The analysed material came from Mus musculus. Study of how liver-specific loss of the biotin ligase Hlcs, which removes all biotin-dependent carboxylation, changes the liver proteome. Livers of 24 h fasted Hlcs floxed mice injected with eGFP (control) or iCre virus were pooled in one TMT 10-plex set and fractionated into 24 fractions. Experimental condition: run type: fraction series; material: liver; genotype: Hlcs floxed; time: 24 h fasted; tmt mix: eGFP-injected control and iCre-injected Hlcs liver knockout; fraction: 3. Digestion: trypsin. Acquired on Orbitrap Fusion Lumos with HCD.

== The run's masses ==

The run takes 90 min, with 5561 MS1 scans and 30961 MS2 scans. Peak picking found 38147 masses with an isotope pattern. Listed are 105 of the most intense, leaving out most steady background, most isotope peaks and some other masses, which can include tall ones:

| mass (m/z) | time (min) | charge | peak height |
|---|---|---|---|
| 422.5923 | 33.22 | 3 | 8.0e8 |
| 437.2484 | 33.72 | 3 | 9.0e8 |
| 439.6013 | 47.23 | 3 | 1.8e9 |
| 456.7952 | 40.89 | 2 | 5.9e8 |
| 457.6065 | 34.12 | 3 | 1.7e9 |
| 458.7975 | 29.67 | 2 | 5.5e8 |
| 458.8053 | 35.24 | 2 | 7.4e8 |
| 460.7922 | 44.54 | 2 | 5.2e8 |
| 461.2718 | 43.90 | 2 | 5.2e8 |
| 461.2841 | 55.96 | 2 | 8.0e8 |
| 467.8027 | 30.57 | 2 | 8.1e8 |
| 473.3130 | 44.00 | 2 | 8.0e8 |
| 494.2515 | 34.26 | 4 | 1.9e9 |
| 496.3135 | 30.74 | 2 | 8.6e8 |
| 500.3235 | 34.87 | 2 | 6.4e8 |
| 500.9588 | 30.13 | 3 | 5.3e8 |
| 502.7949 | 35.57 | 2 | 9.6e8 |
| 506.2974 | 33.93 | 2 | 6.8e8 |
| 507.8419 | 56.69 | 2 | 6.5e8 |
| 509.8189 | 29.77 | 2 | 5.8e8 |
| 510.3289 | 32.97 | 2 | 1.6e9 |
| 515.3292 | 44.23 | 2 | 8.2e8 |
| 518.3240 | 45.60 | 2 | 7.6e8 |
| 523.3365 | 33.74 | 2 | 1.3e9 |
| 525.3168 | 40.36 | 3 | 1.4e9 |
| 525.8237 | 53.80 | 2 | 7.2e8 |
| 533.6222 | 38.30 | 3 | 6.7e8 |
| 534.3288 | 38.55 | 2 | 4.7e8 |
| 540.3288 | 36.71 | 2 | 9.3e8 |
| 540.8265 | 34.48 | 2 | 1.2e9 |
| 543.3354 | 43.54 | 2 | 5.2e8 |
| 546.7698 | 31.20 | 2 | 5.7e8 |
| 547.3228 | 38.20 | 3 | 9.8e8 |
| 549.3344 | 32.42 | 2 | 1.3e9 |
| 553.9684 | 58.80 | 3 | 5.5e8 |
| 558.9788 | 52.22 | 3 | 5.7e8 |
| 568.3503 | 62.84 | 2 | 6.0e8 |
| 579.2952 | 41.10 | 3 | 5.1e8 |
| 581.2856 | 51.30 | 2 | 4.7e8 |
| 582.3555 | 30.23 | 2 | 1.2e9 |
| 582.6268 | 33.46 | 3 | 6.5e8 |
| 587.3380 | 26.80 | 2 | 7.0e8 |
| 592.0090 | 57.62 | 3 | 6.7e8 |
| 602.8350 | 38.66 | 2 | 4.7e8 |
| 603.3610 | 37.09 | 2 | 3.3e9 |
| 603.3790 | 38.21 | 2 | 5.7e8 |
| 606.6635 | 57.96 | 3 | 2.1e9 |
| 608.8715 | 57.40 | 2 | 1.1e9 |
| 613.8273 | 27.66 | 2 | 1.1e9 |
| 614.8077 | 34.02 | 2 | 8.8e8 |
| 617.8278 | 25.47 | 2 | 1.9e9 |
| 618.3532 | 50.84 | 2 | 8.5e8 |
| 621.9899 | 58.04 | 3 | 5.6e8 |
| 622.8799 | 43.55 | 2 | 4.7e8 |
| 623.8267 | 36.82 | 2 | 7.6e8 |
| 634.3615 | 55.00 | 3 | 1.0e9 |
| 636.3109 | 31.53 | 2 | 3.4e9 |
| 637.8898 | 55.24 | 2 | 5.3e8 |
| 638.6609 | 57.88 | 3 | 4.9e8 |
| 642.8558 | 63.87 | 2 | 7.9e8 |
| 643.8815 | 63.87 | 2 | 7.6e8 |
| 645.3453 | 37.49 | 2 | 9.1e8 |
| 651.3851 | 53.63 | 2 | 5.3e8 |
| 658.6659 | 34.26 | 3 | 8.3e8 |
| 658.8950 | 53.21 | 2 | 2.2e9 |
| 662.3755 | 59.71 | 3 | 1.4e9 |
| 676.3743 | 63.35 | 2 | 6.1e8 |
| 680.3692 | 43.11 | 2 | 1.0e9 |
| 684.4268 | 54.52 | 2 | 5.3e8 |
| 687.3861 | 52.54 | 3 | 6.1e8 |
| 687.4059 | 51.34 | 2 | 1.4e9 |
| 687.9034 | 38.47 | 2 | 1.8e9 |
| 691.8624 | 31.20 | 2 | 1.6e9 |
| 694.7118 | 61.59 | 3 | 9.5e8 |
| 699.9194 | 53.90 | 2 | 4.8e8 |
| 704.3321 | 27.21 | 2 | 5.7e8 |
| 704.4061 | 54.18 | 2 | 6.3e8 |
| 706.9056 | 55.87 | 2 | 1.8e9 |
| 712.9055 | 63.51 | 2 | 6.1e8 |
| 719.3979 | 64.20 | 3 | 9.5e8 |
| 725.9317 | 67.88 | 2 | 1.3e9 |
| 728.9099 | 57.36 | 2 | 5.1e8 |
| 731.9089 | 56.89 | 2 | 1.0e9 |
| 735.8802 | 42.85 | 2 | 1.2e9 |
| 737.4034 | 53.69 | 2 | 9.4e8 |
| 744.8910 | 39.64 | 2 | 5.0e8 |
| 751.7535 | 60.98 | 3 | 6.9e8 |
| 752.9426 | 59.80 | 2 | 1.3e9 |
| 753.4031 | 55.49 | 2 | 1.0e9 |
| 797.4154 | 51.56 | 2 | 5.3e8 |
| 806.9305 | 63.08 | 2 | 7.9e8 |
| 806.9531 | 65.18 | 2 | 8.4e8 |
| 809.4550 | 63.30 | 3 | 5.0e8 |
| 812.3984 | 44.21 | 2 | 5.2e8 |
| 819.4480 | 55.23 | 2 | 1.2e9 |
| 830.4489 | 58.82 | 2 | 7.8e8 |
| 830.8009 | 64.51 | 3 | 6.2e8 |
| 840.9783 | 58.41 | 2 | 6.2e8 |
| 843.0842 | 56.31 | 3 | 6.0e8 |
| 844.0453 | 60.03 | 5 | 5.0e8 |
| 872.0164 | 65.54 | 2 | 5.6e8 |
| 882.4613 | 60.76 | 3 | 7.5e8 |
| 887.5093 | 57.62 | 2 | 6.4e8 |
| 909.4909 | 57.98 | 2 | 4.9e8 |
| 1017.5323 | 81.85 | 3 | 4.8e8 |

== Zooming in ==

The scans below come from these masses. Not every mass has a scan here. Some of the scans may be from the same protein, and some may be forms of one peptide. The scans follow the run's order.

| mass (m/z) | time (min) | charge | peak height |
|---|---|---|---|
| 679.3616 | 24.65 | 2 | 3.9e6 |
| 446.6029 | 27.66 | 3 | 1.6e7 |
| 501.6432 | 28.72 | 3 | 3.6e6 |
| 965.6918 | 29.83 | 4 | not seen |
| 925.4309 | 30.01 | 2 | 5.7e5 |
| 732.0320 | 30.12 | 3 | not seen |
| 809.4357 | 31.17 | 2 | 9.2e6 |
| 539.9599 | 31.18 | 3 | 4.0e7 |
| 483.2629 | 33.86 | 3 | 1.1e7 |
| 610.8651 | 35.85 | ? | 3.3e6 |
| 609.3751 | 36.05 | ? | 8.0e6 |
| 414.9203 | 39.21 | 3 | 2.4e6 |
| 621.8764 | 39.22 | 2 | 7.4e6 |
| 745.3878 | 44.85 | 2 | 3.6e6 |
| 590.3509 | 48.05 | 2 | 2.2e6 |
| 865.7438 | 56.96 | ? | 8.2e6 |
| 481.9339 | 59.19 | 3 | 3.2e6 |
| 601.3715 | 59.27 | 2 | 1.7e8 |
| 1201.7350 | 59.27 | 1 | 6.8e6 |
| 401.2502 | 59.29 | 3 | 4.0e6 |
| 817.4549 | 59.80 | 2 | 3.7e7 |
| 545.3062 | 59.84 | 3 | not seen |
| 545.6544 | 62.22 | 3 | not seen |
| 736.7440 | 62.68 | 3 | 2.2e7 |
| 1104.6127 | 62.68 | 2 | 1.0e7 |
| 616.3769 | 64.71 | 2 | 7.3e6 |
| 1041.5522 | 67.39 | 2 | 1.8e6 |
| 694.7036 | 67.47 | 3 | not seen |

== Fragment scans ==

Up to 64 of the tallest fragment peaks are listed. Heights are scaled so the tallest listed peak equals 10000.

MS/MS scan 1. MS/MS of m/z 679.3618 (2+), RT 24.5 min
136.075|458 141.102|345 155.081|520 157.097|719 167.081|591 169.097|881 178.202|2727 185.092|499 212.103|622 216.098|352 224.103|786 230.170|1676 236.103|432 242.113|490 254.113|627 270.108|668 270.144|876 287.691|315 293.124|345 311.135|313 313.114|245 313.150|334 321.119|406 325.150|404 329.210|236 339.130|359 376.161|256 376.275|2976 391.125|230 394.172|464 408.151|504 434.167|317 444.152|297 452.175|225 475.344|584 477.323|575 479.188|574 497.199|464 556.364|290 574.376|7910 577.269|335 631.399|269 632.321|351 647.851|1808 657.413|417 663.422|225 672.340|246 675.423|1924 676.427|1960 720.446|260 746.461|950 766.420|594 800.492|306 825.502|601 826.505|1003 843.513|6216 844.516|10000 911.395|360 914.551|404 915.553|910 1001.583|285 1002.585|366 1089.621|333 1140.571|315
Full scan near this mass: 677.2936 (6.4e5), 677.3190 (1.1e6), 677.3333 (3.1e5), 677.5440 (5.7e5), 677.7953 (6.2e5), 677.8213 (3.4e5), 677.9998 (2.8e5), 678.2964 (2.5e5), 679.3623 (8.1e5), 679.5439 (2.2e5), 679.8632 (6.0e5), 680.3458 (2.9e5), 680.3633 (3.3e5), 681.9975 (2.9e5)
Call: DGPSSAPATPTK[TMT6plex]
ID confidence: 0.99
Source protein: Deubiquitinating protein VCPIP1 (Vcpip1, Q8CDG3)
Identified fragments:
y1: 376.275
y2: 477.323
y3: 574.376
y4: 675.423
y5: 746.461
y6: 843.513
y7: 914.551
y8: 1001.583
b3: 270.108
y3-18: 556.364
y4-18: 657.413
y6-18: 825.502
b4-18: 339.130
b6-18: 497.199
a3: 242.113
internal-PAT: 270.144
tag ion: 230.170

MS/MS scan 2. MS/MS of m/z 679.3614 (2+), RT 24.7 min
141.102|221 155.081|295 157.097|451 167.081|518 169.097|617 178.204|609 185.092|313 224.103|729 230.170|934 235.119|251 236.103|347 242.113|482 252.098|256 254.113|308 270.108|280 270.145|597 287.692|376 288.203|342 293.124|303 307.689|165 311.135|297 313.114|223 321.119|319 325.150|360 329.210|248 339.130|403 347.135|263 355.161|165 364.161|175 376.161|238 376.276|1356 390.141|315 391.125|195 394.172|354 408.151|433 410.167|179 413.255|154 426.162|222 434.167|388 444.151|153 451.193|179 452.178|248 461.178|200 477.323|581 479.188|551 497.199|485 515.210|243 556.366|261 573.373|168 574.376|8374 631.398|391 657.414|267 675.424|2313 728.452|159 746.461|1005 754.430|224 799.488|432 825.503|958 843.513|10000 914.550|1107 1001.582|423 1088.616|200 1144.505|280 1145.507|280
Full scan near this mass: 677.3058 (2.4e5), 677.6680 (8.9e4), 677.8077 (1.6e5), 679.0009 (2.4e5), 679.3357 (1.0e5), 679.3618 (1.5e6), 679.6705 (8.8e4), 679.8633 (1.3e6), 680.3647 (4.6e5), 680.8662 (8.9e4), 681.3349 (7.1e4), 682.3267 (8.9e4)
Same precursor as scan 1 and at about the same time. Recurring here: scan 1's y1, y2, y3, y4, y5, y6, y7 and y8.
Call: DGPSSAPATPTK[TMT6plex]
ID confidence: 0.99
Source protein: Deubiquitinating protein VCPIP1 (Vcpip1, Q8CDG3)
Identified fragments:
y1: 376.276
y2: 477.323
y3: 574.376
y4: 675.424
y5: 746.461
y6: 843.513
y7: 914.550
y8: 1001.582
y9: 1088.616
b3: 270.108
b6: 515.210
y3-18: 556.366
y4-18: 657.414
y5-18: 728.452
y6-18: 825.503
y6-18^2+: 413.255
b3-18: 252.098
b4-18: 339.130
b5-18: 426.162
b6-18: 497.199
a3: 242.113
internal-AP-28: 141.102
internal-GP: 155.081
internal-PS-28: 157.097
internal-PS-18: 167.081
internal-AP: 169.097
internal-PS: 185.092
internal-PAT: 270.145
tag ion: 230.170

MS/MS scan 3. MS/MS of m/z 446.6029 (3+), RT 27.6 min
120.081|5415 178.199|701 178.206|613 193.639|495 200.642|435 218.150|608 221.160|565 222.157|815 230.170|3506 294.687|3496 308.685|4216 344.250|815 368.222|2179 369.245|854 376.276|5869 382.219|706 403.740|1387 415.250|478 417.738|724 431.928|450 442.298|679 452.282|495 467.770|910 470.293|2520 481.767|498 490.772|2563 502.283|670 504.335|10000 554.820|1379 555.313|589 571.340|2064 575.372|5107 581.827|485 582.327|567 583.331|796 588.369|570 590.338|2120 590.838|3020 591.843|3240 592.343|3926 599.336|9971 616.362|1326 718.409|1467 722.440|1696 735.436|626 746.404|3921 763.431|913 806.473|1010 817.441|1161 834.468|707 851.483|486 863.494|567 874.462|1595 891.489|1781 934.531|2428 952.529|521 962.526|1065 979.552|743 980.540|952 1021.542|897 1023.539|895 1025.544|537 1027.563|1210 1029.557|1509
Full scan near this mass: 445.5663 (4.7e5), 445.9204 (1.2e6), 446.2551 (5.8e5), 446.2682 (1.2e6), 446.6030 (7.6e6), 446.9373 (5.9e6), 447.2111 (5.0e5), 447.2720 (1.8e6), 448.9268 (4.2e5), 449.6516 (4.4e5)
Call: [TMT6plex]-RTEFAGAK[TMT6plex]
ID confidence: 0.99
Source protein: Mitochondrial import inner membrane translocase subunit TIM44 (Timm44, O35857)
Identified fragments:
y1: 376.276
y3: 504.335
y4: 575.372
y5: 722.440
y6: 851.483
y7: 952.529
b1^2+: 193.639
b3: 616.362
b3^2+: 308.685
b4: 763.431
b4^2+: 382.219
b5: 834.468
b5^2+: 417.738
b6: 891.489
b7: 962.526
b7^2+: 481.767
b2-17: 470.293
b3-17: 599.336
b4-17: 746.404
b5-17: 817.441
b6-17: 874.462
a3: 588.369
a4: 735.436
a5: 806.473
a6: 863.494
a7: 934.531
immonium F: 120.081
tag ion: 230.170

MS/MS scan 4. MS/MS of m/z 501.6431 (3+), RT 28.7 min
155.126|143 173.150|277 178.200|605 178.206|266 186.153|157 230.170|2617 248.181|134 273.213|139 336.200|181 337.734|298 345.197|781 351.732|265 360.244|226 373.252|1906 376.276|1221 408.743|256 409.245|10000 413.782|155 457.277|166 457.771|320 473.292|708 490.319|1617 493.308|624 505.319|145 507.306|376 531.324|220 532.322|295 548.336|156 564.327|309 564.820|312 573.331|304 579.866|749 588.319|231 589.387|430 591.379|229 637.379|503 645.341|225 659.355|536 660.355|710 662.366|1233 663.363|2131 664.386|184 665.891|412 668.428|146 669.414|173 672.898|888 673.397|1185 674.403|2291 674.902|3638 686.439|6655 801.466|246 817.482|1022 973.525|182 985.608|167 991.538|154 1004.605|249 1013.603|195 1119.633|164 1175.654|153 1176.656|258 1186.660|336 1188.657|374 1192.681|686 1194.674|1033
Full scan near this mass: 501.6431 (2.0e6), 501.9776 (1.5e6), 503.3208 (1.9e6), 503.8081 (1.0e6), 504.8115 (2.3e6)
Call: [TMT6plex]-DK[TMT6plex]DPVNK[TMT6plex]
ID confidence: 0.99
Source protein: Small ribosomal subunit protein eS25 (Rps25, P62852)
Identified fragments:
y1: 376.276
y2: 490.319
y3: 589.387
y4: 686.439
y5: 801.466
y6^2+: 579.866
b1: 345.197
b2^2+: 351.732
b3: 817.482
b3^2+: 409.245
b4^2+: 457.771
b5: 1013.603
b5^2+: 507.306
b6^2+: 564.327
y2-17: 473.292
y4-18: 668.428
y4-17: 669.414
a5: 985.608
tag ion: 230.170

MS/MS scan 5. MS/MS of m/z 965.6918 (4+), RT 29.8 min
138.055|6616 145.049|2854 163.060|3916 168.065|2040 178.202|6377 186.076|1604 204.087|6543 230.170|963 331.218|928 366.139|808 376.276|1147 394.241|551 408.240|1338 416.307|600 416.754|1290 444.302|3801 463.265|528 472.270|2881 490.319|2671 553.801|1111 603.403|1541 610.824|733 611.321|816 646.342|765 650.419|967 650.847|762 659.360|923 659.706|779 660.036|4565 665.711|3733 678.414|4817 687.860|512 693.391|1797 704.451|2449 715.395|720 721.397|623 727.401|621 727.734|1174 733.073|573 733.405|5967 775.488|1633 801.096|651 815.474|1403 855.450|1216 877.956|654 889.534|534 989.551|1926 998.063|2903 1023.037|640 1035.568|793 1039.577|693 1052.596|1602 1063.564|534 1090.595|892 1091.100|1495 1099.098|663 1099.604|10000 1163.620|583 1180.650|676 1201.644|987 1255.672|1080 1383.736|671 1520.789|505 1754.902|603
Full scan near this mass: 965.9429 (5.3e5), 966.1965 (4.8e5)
Call: [TMT6plex]-TIPHHQYN[Glycan:HexNAc2Hex9]ATINK[TMT6plex]
ID confidence: 0.90
Source protein: Coagulation factor IX (F9, P16294)
Identified fragments:
y1: 376.276
y2: 490.319
y3: 603.403
y4: 704.451
y5: 775.488
y6: 889.534
y7: 1052.596
y8: 1180.650
y9^2+: 659.360
b1: 331.218
b2: 444.302
b4: 678.414
b5: 815.474
b5^2+: 408.240
b6^2+: 472.270
b7^2+: 553.801
b8^2+: 610.824
b9^2+: 646.342
y7-17: 1035.568
y8-17: 1163.620
y9-17^2+: 650.847
b6-18^2+: 463.265
b10-18^2+: 687.860
a2: 416.307
a4: 650.419
oxonium HexNAc fragment: 138.055
oxonium HexNAc-2H2O: 168.065
oxonium HexNAc-H2O: 186.076
oxonium HexNAc: 204.087
oxonium HexHexNAc: 366.139
Y0^3+: 665.711
Y1^3+: 733.405
Y2^3+: 801.096
Y0^2+: 998.063
Y1^2+: 1099.604
tag ion: 230.170
b8^2+ isotope: 611.321

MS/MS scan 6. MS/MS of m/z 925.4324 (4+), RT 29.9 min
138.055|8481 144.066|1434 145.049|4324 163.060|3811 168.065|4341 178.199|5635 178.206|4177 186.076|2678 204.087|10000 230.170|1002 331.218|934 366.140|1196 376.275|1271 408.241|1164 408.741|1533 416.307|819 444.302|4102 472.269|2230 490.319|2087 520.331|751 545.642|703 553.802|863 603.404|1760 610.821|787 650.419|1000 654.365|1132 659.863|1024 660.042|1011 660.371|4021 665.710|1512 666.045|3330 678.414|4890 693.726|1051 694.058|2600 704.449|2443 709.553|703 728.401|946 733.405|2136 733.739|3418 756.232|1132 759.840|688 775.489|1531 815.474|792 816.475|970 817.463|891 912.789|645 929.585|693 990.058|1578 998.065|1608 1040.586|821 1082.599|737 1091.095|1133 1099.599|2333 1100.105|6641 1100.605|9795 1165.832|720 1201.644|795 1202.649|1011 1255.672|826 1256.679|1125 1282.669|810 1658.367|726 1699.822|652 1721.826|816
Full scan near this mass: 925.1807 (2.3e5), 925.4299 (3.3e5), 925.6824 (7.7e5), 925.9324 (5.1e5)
Call: [TMT6plex]-TIPHHQYN[Glycan:HexNAc2Hex8]ATINK[TMT6plex] isolated at M+1
ID confidence: 0.90
Source protein: Coagulation factor IX (F9, P16294)
Identified fragments:
y1: 376.275
y2: 490.319
y3: 603.404
y4: 704.449
y5: 775.489
b1: 331.218
b2: 444.302
b4: 678.414
b5: 815.474
b5^2+: 408.241
b6^2+: 472.269
b7^2+: 553.802
b8^2+: 610.821
a2: 416.307
a4: 650.419
oxonium HexNAc fragment: 138.055
oxonium HexNAc fragment: 144.066
oxonium HexNAc-2H2O: 168.065
oxonium HexNAc-H2O: 186.076
oxonium HexNAc: 204.087
oxonium HexHexNAc: 366.140
Y0^3+: 665.710
Y1^3+: 733.405
Y0^2+: 998.065
Y1^2+: 1099.599
tag ion: 230.170
b5^2+ isotope: 408.741
Y0^3+ isotope: 666.045
Y1^3+ isotope: 733.739
b5 isotope: 816.475
Y1^2+ isotope: 1100.105
Y1^2+ 2nd isotope: 1100.605

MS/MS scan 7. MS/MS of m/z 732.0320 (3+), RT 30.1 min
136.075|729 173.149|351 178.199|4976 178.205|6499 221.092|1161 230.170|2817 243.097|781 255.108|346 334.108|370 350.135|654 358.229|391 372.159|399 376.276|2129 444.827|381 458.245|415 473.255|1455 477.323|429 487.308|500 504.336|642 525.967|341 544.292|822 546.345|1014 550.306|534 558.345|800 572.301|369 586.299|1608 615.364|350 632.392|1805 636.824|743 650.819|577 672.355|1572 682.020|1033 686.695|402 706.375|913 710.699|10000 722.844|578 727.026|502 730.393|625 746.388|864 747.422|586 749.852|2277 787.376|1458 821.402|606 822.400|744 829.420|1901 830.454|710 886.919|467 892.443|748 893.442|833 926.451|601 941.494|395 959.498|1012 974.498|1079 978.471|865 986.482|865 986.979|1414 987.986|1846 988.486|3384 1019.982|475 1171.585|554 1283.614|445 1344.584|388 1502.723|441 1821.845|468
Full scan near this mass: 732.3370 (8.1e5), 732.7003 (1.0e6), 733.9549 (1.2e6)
Call: [TMT6plex]-QDAQDRLDEM[Oxidation]DQQK[TMT6plex]
ID confidence: 0.99
Source protein: Epidermal growth factor receptor substrate 15-like 1 (Eps15l1, Q60902)
Identified fragments:
y1: 376.276
y2: 504.336
y3: 632.392
y4: 747.422
b1: 358.229
b2: 473.255
b3: 544.292
b4: 672.355
b5: 787.376
b8: 1171.585
b8^2+: 586.299
b9^2+: 650.819
y2-17: 487.308
y3-17: 615.364
y4-17: 730.393
y5-64: 830.454
y6-64: 959.498
b6-17: 926.451
b9-17: 1283.614
p-64^3+: 710.699
tag ion: 230.170

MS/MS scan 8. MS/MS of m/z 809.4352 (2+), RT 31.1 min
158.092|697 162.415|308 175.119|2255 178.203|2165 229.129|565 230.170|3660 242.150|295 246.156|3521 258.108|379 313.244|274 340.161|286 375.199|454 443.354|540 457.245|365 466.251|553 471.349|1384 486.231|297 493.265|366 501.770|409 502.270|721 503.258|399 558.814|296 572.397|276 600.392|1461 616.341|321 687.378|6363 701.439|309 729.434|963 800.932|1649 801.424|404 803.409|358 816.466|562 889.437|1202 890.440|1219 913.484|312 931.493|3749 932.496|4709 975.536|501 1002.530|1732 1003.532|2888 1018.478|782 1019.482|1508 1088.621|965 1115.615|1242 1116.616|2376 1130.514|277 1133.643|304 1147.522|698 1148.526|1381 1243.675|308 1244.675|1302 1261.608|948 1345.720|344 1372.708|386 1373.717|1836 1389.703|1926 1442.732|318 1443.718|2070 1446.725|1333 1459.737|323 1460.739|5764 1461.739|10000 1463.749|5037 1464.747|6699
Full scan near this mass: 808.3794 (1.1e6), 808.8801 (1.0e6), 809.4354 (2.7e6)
Call: [TMT6plex]-KLEESDALQEAR
ID confidence: 0.80
Close rivals: K[TMT6plex]LEESDALQEAR (prob. 0.15)
Localization is not certain.
Source protein: Mitochondrial import inner membrane translocase subunit TIM44 (Timm44, O35857)
Identified fragments (first sequence):
y1: 175.119
y2: 246.156
y3: 375.199
y4: 503.258
y5: 616.341
y6: 687.378
y8: 889.437
y9: 1018.478
y10: 1147.522
b2: 471.349
b3: 600.392
b4: 729.434
b5: 816.466
b6: 931.493
b6^2+: 466.251
b7: 1002.530
b7^2+: 501.770
b8: 1115.615
b9: 1243.675
b10: 1372.708
y1-17: 158.092
y2-17: 229.129
y4-17: 486.231
b6-18: 913.484
b6-18^2+: 457.245
a2: 443.354
a3: 572.397
a4: 701.439
tag ion: 230.170
y8 isotope: 890.440

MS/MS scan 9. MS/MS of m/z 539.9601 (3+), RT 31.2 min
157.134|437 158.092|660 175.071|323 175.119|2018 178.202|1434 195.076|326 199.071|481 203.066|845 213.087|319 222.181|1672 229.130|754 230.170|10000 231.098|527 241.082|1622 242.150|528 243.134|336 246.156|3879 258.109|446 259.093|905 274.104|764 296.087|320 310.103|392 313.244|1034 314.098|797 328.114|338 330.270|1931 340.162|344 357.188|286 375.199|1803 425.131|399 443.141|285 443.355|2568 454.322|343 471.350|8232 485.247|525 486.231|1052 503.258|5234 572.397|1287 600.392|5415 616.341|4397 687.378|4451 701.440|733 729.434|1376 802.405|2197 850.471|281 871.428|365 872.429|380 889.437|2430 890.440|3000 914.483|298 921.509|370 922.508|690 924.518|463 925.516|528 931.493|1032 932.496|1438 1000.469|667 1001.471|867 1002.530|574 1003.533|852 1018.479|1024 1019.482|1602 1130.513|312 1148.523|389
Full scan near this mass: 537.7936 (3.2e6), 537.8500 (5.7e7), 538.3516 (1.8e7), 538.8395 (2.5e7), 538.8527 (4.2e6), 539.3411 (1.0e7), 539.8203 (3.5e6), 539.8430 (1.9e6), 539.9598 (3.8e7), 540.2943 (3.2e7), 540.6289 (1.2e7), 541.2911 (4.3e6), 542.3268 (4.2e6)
Call: K[TMT6plex]LEESDALQEAR
ID confidence: 0.95
Source protein: Mitochondrial import inner membrane translocase subunit TIM44 (Timm44, O35857)
Identified fragments:
y1: 175.119
y2: 246.156
y3: 375.199
y4: 503.258
y5: 616.341
y6: 687.378
y7: 802.405
y8: 889.437
y9: 1018.479
b2: 471.350
b3: 600.392
b4: 729.434
b6: 931.493
b7: 1002.530
y1-17: 158.092
y2-17: 229.130
y3-18: 357.188
y4-18: 485.247
y4-17: 486.231
y8-18: 871.428
y9-18: 1000.469
b2-17: 454.322
a1: 330.270
a2: 443.355
a3: 572.397
a4: 701.440
internal-SD-28: 175.071
internal-SD: 203.066
internal-EE-28: 231.098
internal-EE-18: 241.082
internal-LQ: 242.150
internal-LE: 243.134
internal-QE: 258.109
internal-EE: 259.093
internal-SDA: 274.104
tag ion: 230.170
y8-18 isotope: 872.429

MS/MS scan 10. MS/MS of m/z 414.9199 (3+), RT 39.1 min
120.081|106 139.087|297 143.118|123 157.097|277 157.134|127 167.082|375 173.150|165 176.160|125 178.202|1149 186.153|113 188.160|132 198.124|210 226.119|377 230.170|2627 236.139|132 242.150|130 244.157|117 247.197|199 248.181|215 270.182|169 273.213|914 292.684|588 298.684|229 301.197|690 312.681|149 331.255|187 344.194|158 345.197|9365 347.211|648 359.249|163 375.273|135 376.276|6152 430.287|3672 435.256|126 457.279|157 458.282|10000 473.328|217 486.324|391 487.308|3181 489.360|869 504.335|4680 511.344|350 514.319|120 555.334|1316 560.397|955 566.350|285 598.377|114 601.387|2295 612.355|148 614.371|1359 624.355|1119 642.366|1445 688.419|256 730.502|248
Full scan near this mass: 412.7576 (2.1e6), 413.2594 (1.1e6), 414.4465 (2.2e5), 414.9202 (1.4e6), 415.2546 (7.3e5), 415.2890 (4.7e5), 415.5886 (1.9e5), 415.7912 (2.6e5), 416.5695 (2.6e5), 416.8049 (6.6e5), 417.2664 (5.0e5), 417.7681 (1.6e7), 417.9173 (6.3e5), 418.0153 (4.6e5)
Call: [TMT6plex]-DLPSPQK[TMT6plex]
ID confidence: 0.99
Source protein: Immunoglobulin heavy constant mu (Ighm, P01872)
Identified fragments:
y1: 376.276
y2: 504.335
y3: 601.387
y3^2+: 301.197
y4: 688.419
b1: 345.197
b2: 458.282
b3: 555.334
b4: 642.366
y1-17: 359.249
y2-18: 486.324
y2-17: 487.308
y2-17^2+: 244.157
y3-17^2+: 292.684
b4-18: 624.355
a2: 430.287
a4: 614.371
internal-PQ-28: 198.124
internal-PQ: 226.119
tag ion: 230.170

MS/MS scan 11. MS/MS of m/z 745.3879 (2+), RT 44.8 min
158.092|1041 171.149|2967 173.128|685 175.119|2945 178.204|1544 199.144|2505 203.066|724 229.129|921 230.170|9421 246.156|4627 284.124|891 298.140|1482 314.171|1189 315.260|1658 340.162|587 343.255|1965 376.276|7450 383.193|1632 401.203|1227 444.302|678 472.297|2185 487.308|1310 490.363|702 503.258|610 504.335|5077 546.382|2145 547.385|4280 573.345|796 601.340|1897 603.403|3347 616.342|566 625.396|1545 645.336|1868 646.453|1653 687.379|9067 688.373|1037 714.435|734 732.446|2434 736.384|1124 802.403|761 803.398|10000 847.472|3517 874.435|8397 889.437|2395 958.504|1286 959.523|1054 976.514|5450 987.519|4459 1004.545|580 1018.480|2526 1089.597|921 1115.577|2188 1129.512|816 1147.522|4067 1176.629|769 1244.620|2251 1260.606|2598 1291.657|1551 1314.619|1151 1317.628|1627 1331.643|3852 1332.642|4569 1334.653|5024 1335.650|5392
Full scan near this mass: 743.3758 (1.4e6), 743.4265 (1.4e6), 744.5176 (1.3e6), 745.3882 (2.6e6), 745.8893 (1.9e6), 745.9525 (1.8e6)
Relative to scan 9, the neutral mass is about 128.10 Da lighter. Shared peaks include that scan's y1, y2, y4, y5, y6, y7, y8 and y9. Moved by the same mass: that scan's b2 to 343.255 (b1 here), b3 to 472.297 (b2 here), b4 to 601.340 (b3 here), b6 to 803.398 (b5 here), b7 to 874.435 (b6 here).
Call: [TMT6plex]-LEESDALQEAR
ID confidence: 0.99
Source protein: Mitochondrial import inner membrane translocase subunit TIM44 (Timm44, O35857)
Identified fragments:
y1: 175.119
y2: 246.156
y4: 503.258
y5: 616.342
y6: 687.379
y7: 802.403
y8: 889.437
y9: 1018.480
y10: 1147.522
b1: 343.255
b2: 472.297
b3: 601.340
b4: 688.373
b5: 803.398
b6: 874.435
b7: 987.519
b8: 1115.577
b9: 1244.620
y1-17: 158.092
y2-17: 229.129
y10-18: 1129.512
a1: 315.260
a2: 444.302
a3: 573.345
a7: 959.523
p-18^2+: 736.384
internal-SD: 203.066
tag ion: 230.170

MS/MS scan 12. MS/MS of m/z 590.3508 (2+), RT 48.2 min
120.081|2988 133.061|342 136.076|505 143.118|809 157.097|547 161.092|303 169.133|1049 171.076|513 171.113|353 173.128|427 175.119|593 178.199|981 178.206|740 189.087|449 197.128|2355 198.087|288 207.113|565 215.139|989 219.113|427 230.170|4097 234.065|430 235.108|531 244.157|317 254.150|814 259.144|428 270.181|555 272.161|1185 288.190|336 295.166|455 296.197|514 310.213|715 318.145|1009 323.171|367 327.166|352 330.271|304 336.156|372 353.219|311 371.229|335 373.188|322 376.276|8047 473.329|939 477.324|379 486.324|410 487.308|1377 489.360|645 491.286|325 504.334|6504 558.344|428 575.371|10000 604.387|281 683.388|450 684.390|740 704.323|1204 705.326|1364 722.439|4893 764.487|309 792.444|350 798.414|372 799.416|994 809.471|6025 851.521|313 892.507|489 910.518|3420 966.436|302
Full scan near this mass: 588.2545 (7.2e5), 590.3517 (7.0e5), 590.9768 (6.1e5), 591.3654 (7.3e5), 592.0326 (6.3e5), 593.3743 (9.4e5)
Call: VGITSFAQK[TMT6plex]
ID confidence: 0.99
Source protein: Transferrin receptor protein 2 (Tfr2, Q9JKX3)
Identified fragments:
y1: 376.276
y2: 504.334
y3: 575.371
y4: 722.439
y5: 809.471
y6: 910.518
b2: 157.097
b3: 270.181
b4: 371.229
y2-18: 486.324
y2-17: 487.308
y3-17: 558.344
y5-17: 792.444
y6-18: 892.507
b4-18: 353.219
internal-GI-28: 143.118
internal-TS-28: 161.092
internal-TS-18: 171.076
internal-GI: 171.113
internal-TS: 189.087
internal-IT-18: 197.128
internal-SF-28: 207.113
internal-IT: 215.139
internal-FA: 219.113
internal-SF: 235.108
internal-GIT-18: 254.150
internal-GIT: 272.161
internal-TSF-18: 318.145
internal-TSF: 336.156
immonium F: 120.081
tag ion: 230.170

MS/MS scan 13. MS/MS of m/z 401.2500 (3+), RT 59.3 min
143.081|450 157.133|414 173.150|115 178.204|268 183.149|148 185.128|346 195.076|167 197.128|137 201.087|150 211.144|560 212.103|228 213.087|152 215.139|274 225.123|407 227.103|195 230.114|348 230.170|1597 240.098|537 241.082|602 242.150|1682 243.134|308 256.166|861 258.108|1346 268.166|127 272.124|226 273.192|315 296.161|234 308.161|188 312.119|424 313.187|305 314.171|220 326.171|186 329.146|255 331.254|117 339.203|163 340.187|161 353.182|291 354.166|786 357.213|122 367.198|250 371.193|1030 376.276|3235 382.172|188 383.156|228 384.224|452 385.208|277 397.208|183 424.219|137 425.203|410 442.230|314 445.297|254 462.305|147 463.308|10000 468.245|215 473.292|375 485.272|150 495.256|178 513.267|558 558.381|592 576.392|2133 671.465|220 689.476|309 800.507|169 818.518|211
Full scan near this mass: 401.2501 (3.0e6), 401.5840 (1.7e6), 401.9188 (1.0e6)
Call: AALQELLSK[TMT6plex]
ID confidence: 0.99
Source protein: Small ribosomal subunit protein eS25 (Rps25, P62852)
Identified fragments:
y1: 376.276
y2: 463.308
y3: 576.392
y4: 689.476
y5: 818.518
b2: 143.081
b3: 256.166
b4: 384.224
b5: 513.267
y2-18: 445.297
y3-18: 558.381
y4-18: 671.465
y5-18: 800.507
b4-17: 367.198
b5-18: 495.256
a5: 485.272
internal-AL-28: 157.133
internal-AL: 185.128
internal-EL-28: 215.139
internal-EL-18: 225.123
internal-QE-28: 230.114
internal-QE-18: 240.098
internal-LQ: 242.150
internal-EL: 243.134
internal-QE: 258.108
internal-ALQ: 313.187
internal-LQE-18: 353.182
internal-LQE: 371.193
internal-ALQE: 442.230
tag ion: 230.170

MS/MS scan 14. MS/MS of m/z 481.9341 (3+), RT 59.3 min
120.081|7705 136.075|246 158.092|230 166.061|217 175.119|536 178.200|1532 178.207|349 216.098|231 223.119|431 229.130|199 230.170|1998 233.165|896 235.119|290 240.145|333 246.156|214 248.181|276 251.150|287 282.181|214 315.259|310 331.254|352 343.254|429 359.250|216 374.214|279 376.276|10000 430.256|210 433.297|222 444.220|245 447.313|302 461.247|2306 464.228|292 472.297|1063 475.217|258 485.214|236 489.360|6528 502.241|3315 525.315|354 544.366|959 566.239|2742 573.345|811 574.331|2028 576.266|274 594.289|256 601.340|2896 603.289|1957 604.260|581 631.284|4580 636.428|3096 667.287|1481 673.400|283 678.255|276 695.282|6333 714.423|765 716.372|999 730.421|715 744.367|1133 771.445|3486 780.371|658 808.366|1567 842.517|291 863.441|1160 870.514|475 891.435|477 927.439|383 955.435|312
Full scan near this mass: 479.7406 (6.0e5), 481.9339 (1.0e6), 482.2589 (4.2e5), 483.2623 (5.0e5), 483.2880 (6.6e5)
Call: M[Oxidation]RFDEIFLK[TMT6plex]
ID confidence: 0.99
Source protein: Epidermal growth factor receptor substrate 15-like 1 (Eps15l1, Q60902)
Identified fragments:
y1: 376.276
y2: 489.360
y3: 636.428
b4: 566.239
b5: 695.282
b6: 808.366
b7: 955.435
y1-17: 359.250
b2-64: 240.145
b4-64: 502.241
b5-64: 631.284
b5-17: 678.255
b6-64: 744.367
b7-64: 891.435
a5: 667.287
a6: 780.371
a7: 927.439
immonium F: 120.081
tag ion: 230.170

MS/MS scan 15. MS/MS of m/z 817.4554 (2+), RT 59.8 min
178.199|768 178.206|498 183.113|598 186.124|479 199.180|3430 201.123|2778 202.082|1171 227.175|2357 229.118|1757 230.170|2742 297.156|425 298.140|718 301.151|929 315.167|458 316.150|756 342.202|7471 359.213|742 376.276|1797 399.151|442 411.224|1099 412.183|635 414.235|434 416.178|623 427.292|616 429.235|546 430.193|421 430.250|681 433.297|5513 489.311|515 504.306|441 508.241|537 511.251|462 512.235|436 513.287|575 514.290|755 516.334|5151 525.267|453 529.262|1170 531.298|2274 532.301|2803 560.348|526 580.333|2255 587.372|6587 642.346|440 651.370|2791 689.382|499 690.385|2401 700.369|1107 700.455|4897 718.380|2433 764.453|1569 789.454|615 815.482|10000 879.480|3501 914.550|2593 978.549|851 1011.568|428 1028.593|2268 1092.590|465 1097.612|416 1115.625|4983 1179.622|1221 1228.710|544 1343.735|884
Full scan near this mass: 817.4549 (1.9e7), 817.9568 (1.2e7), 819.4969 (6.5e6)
Call: ILDISNVDLAM[Oxidation]GK[TMT6plex]
ID confidence: 0.99
Source protein: Mitochondrial import inner membrane translocase subunit TIM44 (Timm44, O35857)
Identified fragments:
y1: 376.276
y2: 433.297
y3: 580.333
y4: 651.370
y5: 764.453
y6: 879.480
y7: 978.549
y8: 1092.590
y9: 1179.622
b2: 227.175
b3: 342.202
y3-64: 516.334
y4-64: 587.372
y5-64: 700.455
y6-64: 815.482
y7-64: 914.550
y8-64: 1028.593
y9-64: 1115.625
y10-64: 1228.710
y11-64: 1343.735
a2: 199.180
internal-ISN-18: 297.156
internal-DIS-18: 298.140
internal-SNV: 301.151
internal-ISN: 315.167
internal-DIS: 316.150
internal-ISNV: 414.235
internal-SNVD: 416.178
internal-LDIS: 429.235
internal-DISN: 430.193
tag ion: 230.170

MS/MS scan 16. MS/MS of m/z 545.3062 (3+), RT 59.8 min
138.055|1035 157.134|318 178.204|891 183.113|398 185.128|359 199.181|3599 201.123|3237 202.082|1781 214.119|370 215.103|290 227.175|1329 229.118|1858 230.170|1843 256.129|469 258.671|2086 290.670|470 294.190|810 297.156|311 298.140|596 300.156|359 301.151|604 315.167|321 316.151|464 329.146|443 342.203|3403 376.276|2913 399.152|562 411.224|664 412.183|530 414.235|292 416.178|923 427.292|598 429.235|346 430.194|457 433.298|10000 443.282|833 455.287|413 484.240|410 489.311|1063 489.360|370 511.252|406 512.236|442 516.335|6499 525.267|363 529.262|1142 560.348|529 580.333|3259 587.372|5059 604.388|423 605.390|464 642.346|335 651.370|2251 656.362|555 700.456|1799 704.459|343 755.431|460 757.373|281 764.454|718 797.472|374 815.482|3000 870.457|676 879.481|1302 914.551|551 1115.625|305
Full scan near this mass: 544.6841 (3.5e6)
The same neutral mass as scan 15, at another charge and at about the same time. Shared peaks include scan 15's b2, b3, y1, y2, y3, y4, y5 and y6.
Call: ILDISNVDLAM[Oxidation]GK[TMT6plex]
ID confidence: 0.99
Source protein: Mitochondrial import inner membrane translocase subunit TIM44 (Timm44, O35857)
Identified fragments:
y1: 376.276
y2: 433.298
y3: 580.333
y3^2+: 290.670
y4: 651.370
y5: 764.454
y6: 879.481
b2: 227.175
b3: 342.203
b4: 455.287
b6: 656.362
b7: 755.431
b8: 870.457
y3-64: 516.335
y3-64^2+: 258.671
y4-64: 587.372
y5-64: 700.456
y6-64: 815.482
y7-64: 914.551
y9-64: 1115.625
a2: 199.181
a4: 427.292
internal-ISN-18: 297.156
internal-DIS-18: 298.140
internal-DLA: 300.156
internal-SNV: 301.151
internal-ISN: 315.167
internal-DIS: 316.151
internal-NVD: 329.146
internal-ISNV: 414.235
internal-SNVD: 416.178
internal-LDIS: 429.235
internal-DISN: 430.194
tag ion: 230.170

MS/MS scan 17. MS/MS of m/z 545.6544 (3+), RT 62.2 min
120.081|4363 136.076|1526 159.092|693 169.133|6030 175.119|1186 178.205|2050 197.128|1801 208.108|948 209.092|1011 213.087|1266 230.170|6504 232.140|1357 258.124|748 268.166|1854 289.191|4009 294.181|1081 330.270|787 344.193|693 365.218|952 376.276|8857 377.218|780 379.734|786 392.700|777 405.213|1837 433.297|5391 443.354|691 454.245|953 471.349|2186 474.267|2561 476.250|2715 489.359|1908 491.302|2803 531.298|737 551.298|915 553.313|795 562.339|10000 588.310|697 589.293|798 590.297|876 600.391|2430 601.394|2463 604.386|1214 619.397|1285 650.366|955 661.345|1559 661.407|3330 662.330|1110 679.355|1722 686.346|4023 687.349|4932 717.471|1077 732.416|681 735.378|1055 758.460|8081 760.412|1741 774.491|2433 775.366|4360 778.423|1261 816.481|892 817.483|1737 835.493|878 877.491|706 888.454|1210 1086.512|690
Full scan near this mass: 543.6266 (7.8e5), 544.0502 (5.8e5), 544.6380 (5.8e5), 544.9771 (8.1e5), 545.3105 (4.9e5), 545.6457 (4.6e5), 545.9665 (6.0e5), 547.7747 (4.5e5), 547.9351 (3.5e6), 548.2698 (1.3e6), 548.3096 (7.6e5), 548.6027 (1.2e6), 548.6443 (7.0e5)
Call: QPPVAWVVPVADK[TMT6plex]
ID confidence: 0.99
Source protein: Epidermal growth factor receptor substrate 15-like 1 (Eps15l1, Q60902)
Identified fragments:
y1: 376.276
y2: 491.302
y3: 562.339
y4: 661.407
y5: 758.460
y5^2+: 379.734
b6: 679.355
b7: 778.423
b8: 877.491
b2-18: 208.108
b2-17: 209.092
b4-17: 405.213
b5-17: 476.250
b6-18: 661.345
b6-17: 662.330
b7-18: 760.412
internal-PVA: 268.166
internal-PPV: 294.181
internal-PPVA: 365.218
internal-PVAW: 454.245
internal-PPVAW: 551.298
internal-PVAWV: 553.313
internal-PPVAWV: 650.366
immonium W: 159.092
tag ion: 230.170

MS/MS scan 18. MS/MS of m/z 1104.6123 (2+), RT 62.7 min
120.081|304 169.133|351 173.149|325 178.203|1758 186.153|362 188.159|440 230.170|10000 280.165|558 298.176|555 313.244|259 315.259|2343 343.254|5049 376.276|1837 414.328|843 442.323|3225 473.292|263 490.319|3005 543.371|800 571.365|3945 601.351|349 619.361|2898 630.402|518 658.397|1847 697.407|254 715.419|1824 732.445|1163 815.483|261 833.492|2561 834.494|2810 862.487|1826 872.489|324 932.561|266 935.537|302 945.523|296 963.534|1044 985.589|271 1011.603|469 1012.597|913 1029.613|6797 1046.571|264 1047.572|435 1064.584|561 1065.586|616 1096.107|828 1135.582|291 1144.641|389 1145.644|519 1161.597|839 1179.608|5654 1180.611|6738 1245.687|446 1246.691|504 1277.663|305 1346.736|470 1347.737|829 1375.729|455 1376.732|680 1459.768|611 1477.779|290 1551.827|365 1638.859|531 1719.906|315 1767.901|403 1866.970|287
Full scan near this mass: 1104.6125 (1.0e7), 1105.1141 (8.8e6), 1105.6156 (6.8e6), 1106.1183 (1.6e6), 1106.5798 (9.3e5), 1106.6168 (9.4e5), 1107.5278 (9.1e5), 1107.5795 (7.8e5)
Call: [TMT6plex]-LVESGFTTDPVTIENK[TMT6plex]
ID confidence: 0.99
Source protein: Immunoglobulin heavy constant mu (Ighm, P01872)
Identified fragments:
y1: 376.276
y2: 490.319
y3: 619.361
y4: 732.445
y5: 833.492
y6: 932.561
y7: 1029.613
y8: 1144.641
y9: 1245.687
y10: 1346.736
b1: 343.254
b2: 442.323
b3: 571.365
b4: 658.397
b5: 715.419
b6: 862.487
b7: 963.534
b8: 1064.584
b9: 1179.608
b11: 1375.729
y2-17: 473.292
y3-18: 601.351
y5-18: 815.483
y7-18: 1011.603
b5-18: 697.407
b7-18: 945.523
b8-18: 1046.571
b9-18: 1161.597
a1: 315.259
a2: 414.328
a3: 543.371
a4: 630.402
a6: 834.494
a7: 935.537
a11: 1347.737
p-17^2+: 1096.107
internal-PVT-18: 280.165
internal-PVT: 298.176
immonium F: 120.081
tag ion: 230.170
b8 isotope: 1065.586
y8 isotope: 1145.644
b9 isotope: 1180.611
y9 isotope: 1246.691
b11 isotope: 1376.732

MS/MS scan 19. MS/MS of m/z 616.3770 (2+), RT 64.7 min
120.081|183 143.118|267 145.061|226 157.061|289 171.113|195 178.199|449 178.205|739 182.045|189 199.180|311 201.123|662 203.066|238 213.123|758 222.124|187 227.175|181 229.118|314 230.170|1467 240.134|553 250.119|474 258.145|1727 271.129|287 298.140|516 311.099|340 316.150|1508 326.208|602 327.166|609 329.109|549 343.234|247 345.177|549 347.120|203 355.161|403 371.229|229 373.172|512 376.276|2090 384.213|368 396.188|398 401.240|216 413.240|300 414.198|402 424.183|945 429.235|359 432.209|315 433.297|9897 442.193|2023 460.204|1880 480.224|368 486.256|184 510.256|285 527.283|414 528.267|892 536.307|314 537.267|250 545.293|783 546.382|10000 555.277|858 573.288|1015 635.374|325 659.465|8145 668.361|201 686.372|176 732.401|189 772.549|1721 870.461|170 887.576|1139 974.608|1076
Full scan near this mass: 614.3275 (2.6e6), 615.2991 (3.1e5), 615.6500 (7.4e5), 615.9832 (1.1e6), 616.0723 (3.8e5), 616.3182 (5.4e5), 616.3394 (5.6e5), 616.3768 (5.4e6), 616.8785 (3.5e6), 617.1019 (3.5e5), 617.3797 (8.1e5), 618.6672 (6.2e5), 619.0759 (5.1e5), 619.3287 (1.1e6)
Call: SGLSDIILGK[TMT6plex]
ID confidence: 0.99
Source protein: Epidermal growth factor receptor substrate 15-like 1 (Eps15l1, Q60902)
Identified fragments:
y1: 376.276
y2: 433.297
y3: 546.382
y4: 659.465
y5: 772.549
y6: 887.576
y7: 974.608
b2: 145.061
b3: 258.145
b4: 345.177
b5: 460.204
b6: 573.288
b7: 686.372
b3-18: 240.134
b4-18: 327.166
b5-18: 442.193
b6-18: 555.277
b7-18: 668.361
a5: 432.209
a6: 545.293
internal-GL-28: 143.118
internal-GL: 171.113
internal-II-28: 199.180
internal-LS: 201.123
internal-SD: 203.066
internal-II: 227.175
internal-DI: 229.118
internal-LSD-18: 298.140
internal-LSD: 316.150
internal-GLSD: 373.172
internal-LSDI: 429.235
tag ion: 230.170

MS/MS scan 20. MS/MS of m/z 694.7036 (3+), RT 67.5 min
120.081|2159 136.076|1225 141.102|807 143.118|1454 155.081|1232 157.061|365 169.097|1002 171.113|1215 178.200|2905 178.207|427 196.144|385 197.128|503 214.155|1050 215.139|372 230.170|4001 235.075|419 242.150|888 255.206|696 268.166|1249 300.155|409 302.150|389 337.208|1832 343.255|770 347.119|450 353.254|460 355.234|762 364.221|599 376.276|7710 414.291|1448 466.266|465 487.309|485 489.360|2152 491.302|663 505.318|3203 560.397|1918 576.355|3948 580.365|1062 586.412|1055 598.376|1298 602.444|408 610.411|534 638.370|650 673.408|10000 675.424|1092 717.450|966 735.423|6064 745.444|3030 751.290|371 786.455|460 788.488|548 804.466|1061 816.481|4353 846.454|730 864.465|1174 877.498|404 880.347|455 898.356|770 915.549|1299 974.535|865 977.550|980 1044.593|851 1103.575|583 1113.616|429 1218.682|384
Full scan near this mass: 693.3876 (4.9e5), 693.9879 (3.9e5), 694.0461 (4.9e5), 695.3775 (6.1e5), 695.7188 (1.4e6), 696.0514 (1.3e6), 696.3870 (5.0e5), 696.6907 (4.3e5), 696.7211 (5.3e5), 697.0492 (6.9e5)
Call: SSGDYSATFLPGLIPAEK[TMT6plex]
ID confidence: 0.90
Source protein: Deubiquitinating protein VCPIP1 (Vcpip1, Q8CDG3)
Identified fragments:
y1: 376.276
y2: 505.318
y3: 576.355
y4: 673.408
y4^2+: 337.208
b4: 347.119
y2-18: 487.309
b2-18: 157.061
b8-18: 751.290
b9-18: 898.356
internal-LPG: 268.166
immonium F: 120.081
immonium Y: 136.076
tag ion: 230.170

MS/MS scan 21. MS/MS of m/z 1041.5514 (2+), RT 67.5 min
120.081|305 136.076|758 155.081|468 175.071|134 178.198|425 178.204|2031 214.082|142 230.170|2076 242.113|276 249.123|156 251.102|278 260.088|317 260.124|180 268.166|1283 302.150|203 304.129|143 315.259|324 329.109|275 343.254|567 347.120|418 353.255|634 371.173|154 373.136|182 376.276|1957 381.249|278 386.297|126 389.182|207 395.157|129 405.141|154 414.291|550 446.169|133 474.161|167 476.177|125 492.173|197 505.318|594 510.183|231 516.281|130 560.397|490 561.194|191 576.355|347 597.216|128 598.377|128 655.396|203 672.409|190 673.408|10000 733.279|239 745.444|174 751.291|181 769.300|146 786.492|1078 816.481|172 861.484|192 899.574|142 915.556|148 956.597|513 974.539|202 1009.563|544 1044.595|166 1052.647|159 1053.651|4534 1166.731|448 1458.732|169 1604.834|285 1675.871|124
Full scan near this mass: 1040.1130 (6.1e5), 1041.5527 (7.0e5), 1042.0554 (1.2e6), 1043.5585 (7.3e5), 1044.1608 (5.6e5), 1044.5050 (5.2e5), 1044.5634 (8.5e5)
Same neutral mass as scan 20, at another charge and at about the same time. Recurring here: that scan's b4, y1, y2, y3 and y4.
Call: SSGDYSATFLPGLIPAEK[TMT6plex]
ID confidence: 0.99
Source protein: Deubiquitinating protein VCPIP1 (Vcpip1, Q8CDG3)
Identified fragments:
y1: 376.276
y2: 505.318
y3: 576.355
y4: 673.408
y5: 786.492
y6: 899.574
y7: 956.597
y8: 1053.651
y9: 1166.731
b2: 175.071
b4: 347.120
b5: 510.183
b6: 597.216
b8: 769.300
y4-18: 655.396
b3-18: 214.082
b4-18: 329.109
b5-18: 492.173
b8-18: 751.291
internal-PG: 155.081
internal-SAT-18: 242.113
internal-TF: 249.123
internal-YS: 251.102
internal-SGD: 260.088
internal-SAT: 260.124
internal-LPG: 268.166
internal-LPGL: 381.249
immonium F: 120.081
immonium Y: 136.076
tag ion: 230.170

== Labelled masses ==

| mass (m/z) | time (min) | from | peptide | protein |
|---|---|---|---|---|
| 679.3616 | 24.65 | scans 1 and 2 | DGPSSAPATPTK[TMT6plex] | Vcpip1 |
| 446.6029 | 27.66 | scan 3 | [TMT6plex]-RTEFAGAK[TMT6plex] | Timm44 |
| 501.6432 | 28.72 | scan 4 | [TMT6plex]-DK[TMT6plex]DPVNK[TMT6plex] | Rps25 |
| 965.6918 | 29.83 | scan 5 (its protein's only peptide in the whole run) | [TMT6plex]-TIPHHQYN[Glycan:HexNAc2Hex9]ATINK[TMT6plex] | F9 (rests on one peptide) |
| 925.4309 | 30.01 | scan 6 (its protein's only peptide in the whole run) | [TMT6plex]-TIPHHQYN[Glycan:HexNAc2Hex8]ATINK[TMT6plex] isolated at M+1 | F9 (rests on one peptide) |
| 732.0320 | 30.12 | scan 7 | [TMT6plex]-QDAQDRLDEM[Oxidation]DQQK[TMT6plex] | Eps15l1 |
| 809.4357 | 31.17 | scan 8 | [TMT6plex]-KLEESDALQEAR (site uncertain) | Timm44 |
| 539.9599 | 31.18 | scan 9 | K[TMT6plex]LEESDALQEAR | Timm44 |
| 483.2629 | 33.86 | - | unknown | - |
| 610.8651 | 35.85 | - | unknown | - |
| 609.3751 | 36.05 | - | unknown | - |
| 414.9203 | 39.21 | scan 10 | [TMT6plex]-DLPSPQK[TMT6plex] | Ighm |
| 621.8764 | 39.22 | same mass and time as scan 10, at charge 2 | [TMT6plex]-DLPSPQK[TMT6plex] | Ighm |
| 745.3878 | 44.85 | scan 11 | [TMT6plex]-LEESDALQEAR | Timm44 |
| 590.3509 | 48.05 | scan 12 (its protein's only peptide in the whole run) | VGITSFAQK[TMT6plex] | Tfr2 (rests on one peptide) |
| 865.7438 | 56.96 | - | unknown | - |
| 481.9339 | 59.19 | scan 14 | M[Oxidation]RFDEIFLK[TMT6plex] | Eps15l1 |
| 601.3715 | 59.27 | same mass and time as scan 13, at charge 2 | AALQELLSK[TMT6plex] | Rps25 |
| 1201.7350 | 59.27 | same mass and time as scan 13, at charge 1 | AALQELLSK[TMT6plex] | Rps25 |
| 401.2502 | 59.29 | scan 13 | AALQELLSK[TMT6plex] | Rps25 |
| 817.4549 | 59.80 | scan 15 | ILDISNVDLAM[Oxidation]GK[TMT6plex] | Timm44 |
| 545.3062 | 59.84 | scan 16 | ILDISNVDLAM[Oxidation]GK[TMT6plex] | Timm44 |
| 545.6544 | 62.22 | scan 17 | QPPVAWVVPVADK[TMT6plex] | Eps15l1 |
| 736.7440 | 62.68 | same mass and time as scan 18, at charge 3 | [TMT6plex]-LVESGFTTDPVTIENK[TMT6plex] | Ighm |
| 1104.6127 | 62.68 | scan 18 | [TMT6plex]-LVESGFTTDPVTIENK[TMT6plex] | Ighm |
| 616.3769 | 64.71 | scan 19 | SGLSDIILGK[TMT6plex] | Eps15l1 |
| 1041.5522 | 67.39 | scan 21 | SSGDYSATFLPGLIPAEK[TMT6plex] | Vcpip1 |
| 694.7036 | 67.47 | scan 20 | SSGDYSATFLPGLIPAEK[TMT6plex] | Vcpip1 |

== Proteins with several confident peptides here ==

- Scans 1, 2, 20 and 21: 2 peptides of Deubiquitinating protein VCPIP1 (Vcpip1, Q8CDG3). These scans cover residues 313-330 and 752-763 of its 1220 residues.
- Scans 3, 8, 9, 11, 15 and 16: 4 peptides of Mitochondrial import inner membrane translocase subunit TIM44 (Timm44, O35857). These scans cover residues 90-101, 210-217 and 369-381 of its 452 residues.
- Scans 4 and 13: 2 peptides of Small ribosomal subunit protein eS25 (Rps25, P62852). These scans cover residues 19-25 and 86-94 of its 125 residues.
- Scans 7, 14, 17 and 19: 4 peptides of Epidermal growth factor receptor substrate 15-like 1 (Eps15l1, Q60902). These scans cover residues 46-55, 262-283 and 441-454 of its 907 residues.
- Scans 10 and 18: 2 peptides of Immunoglobulin heavy constant mu (Ighm, P01872). These scans cover residues 155-170 and 310-316 of its 454 residues.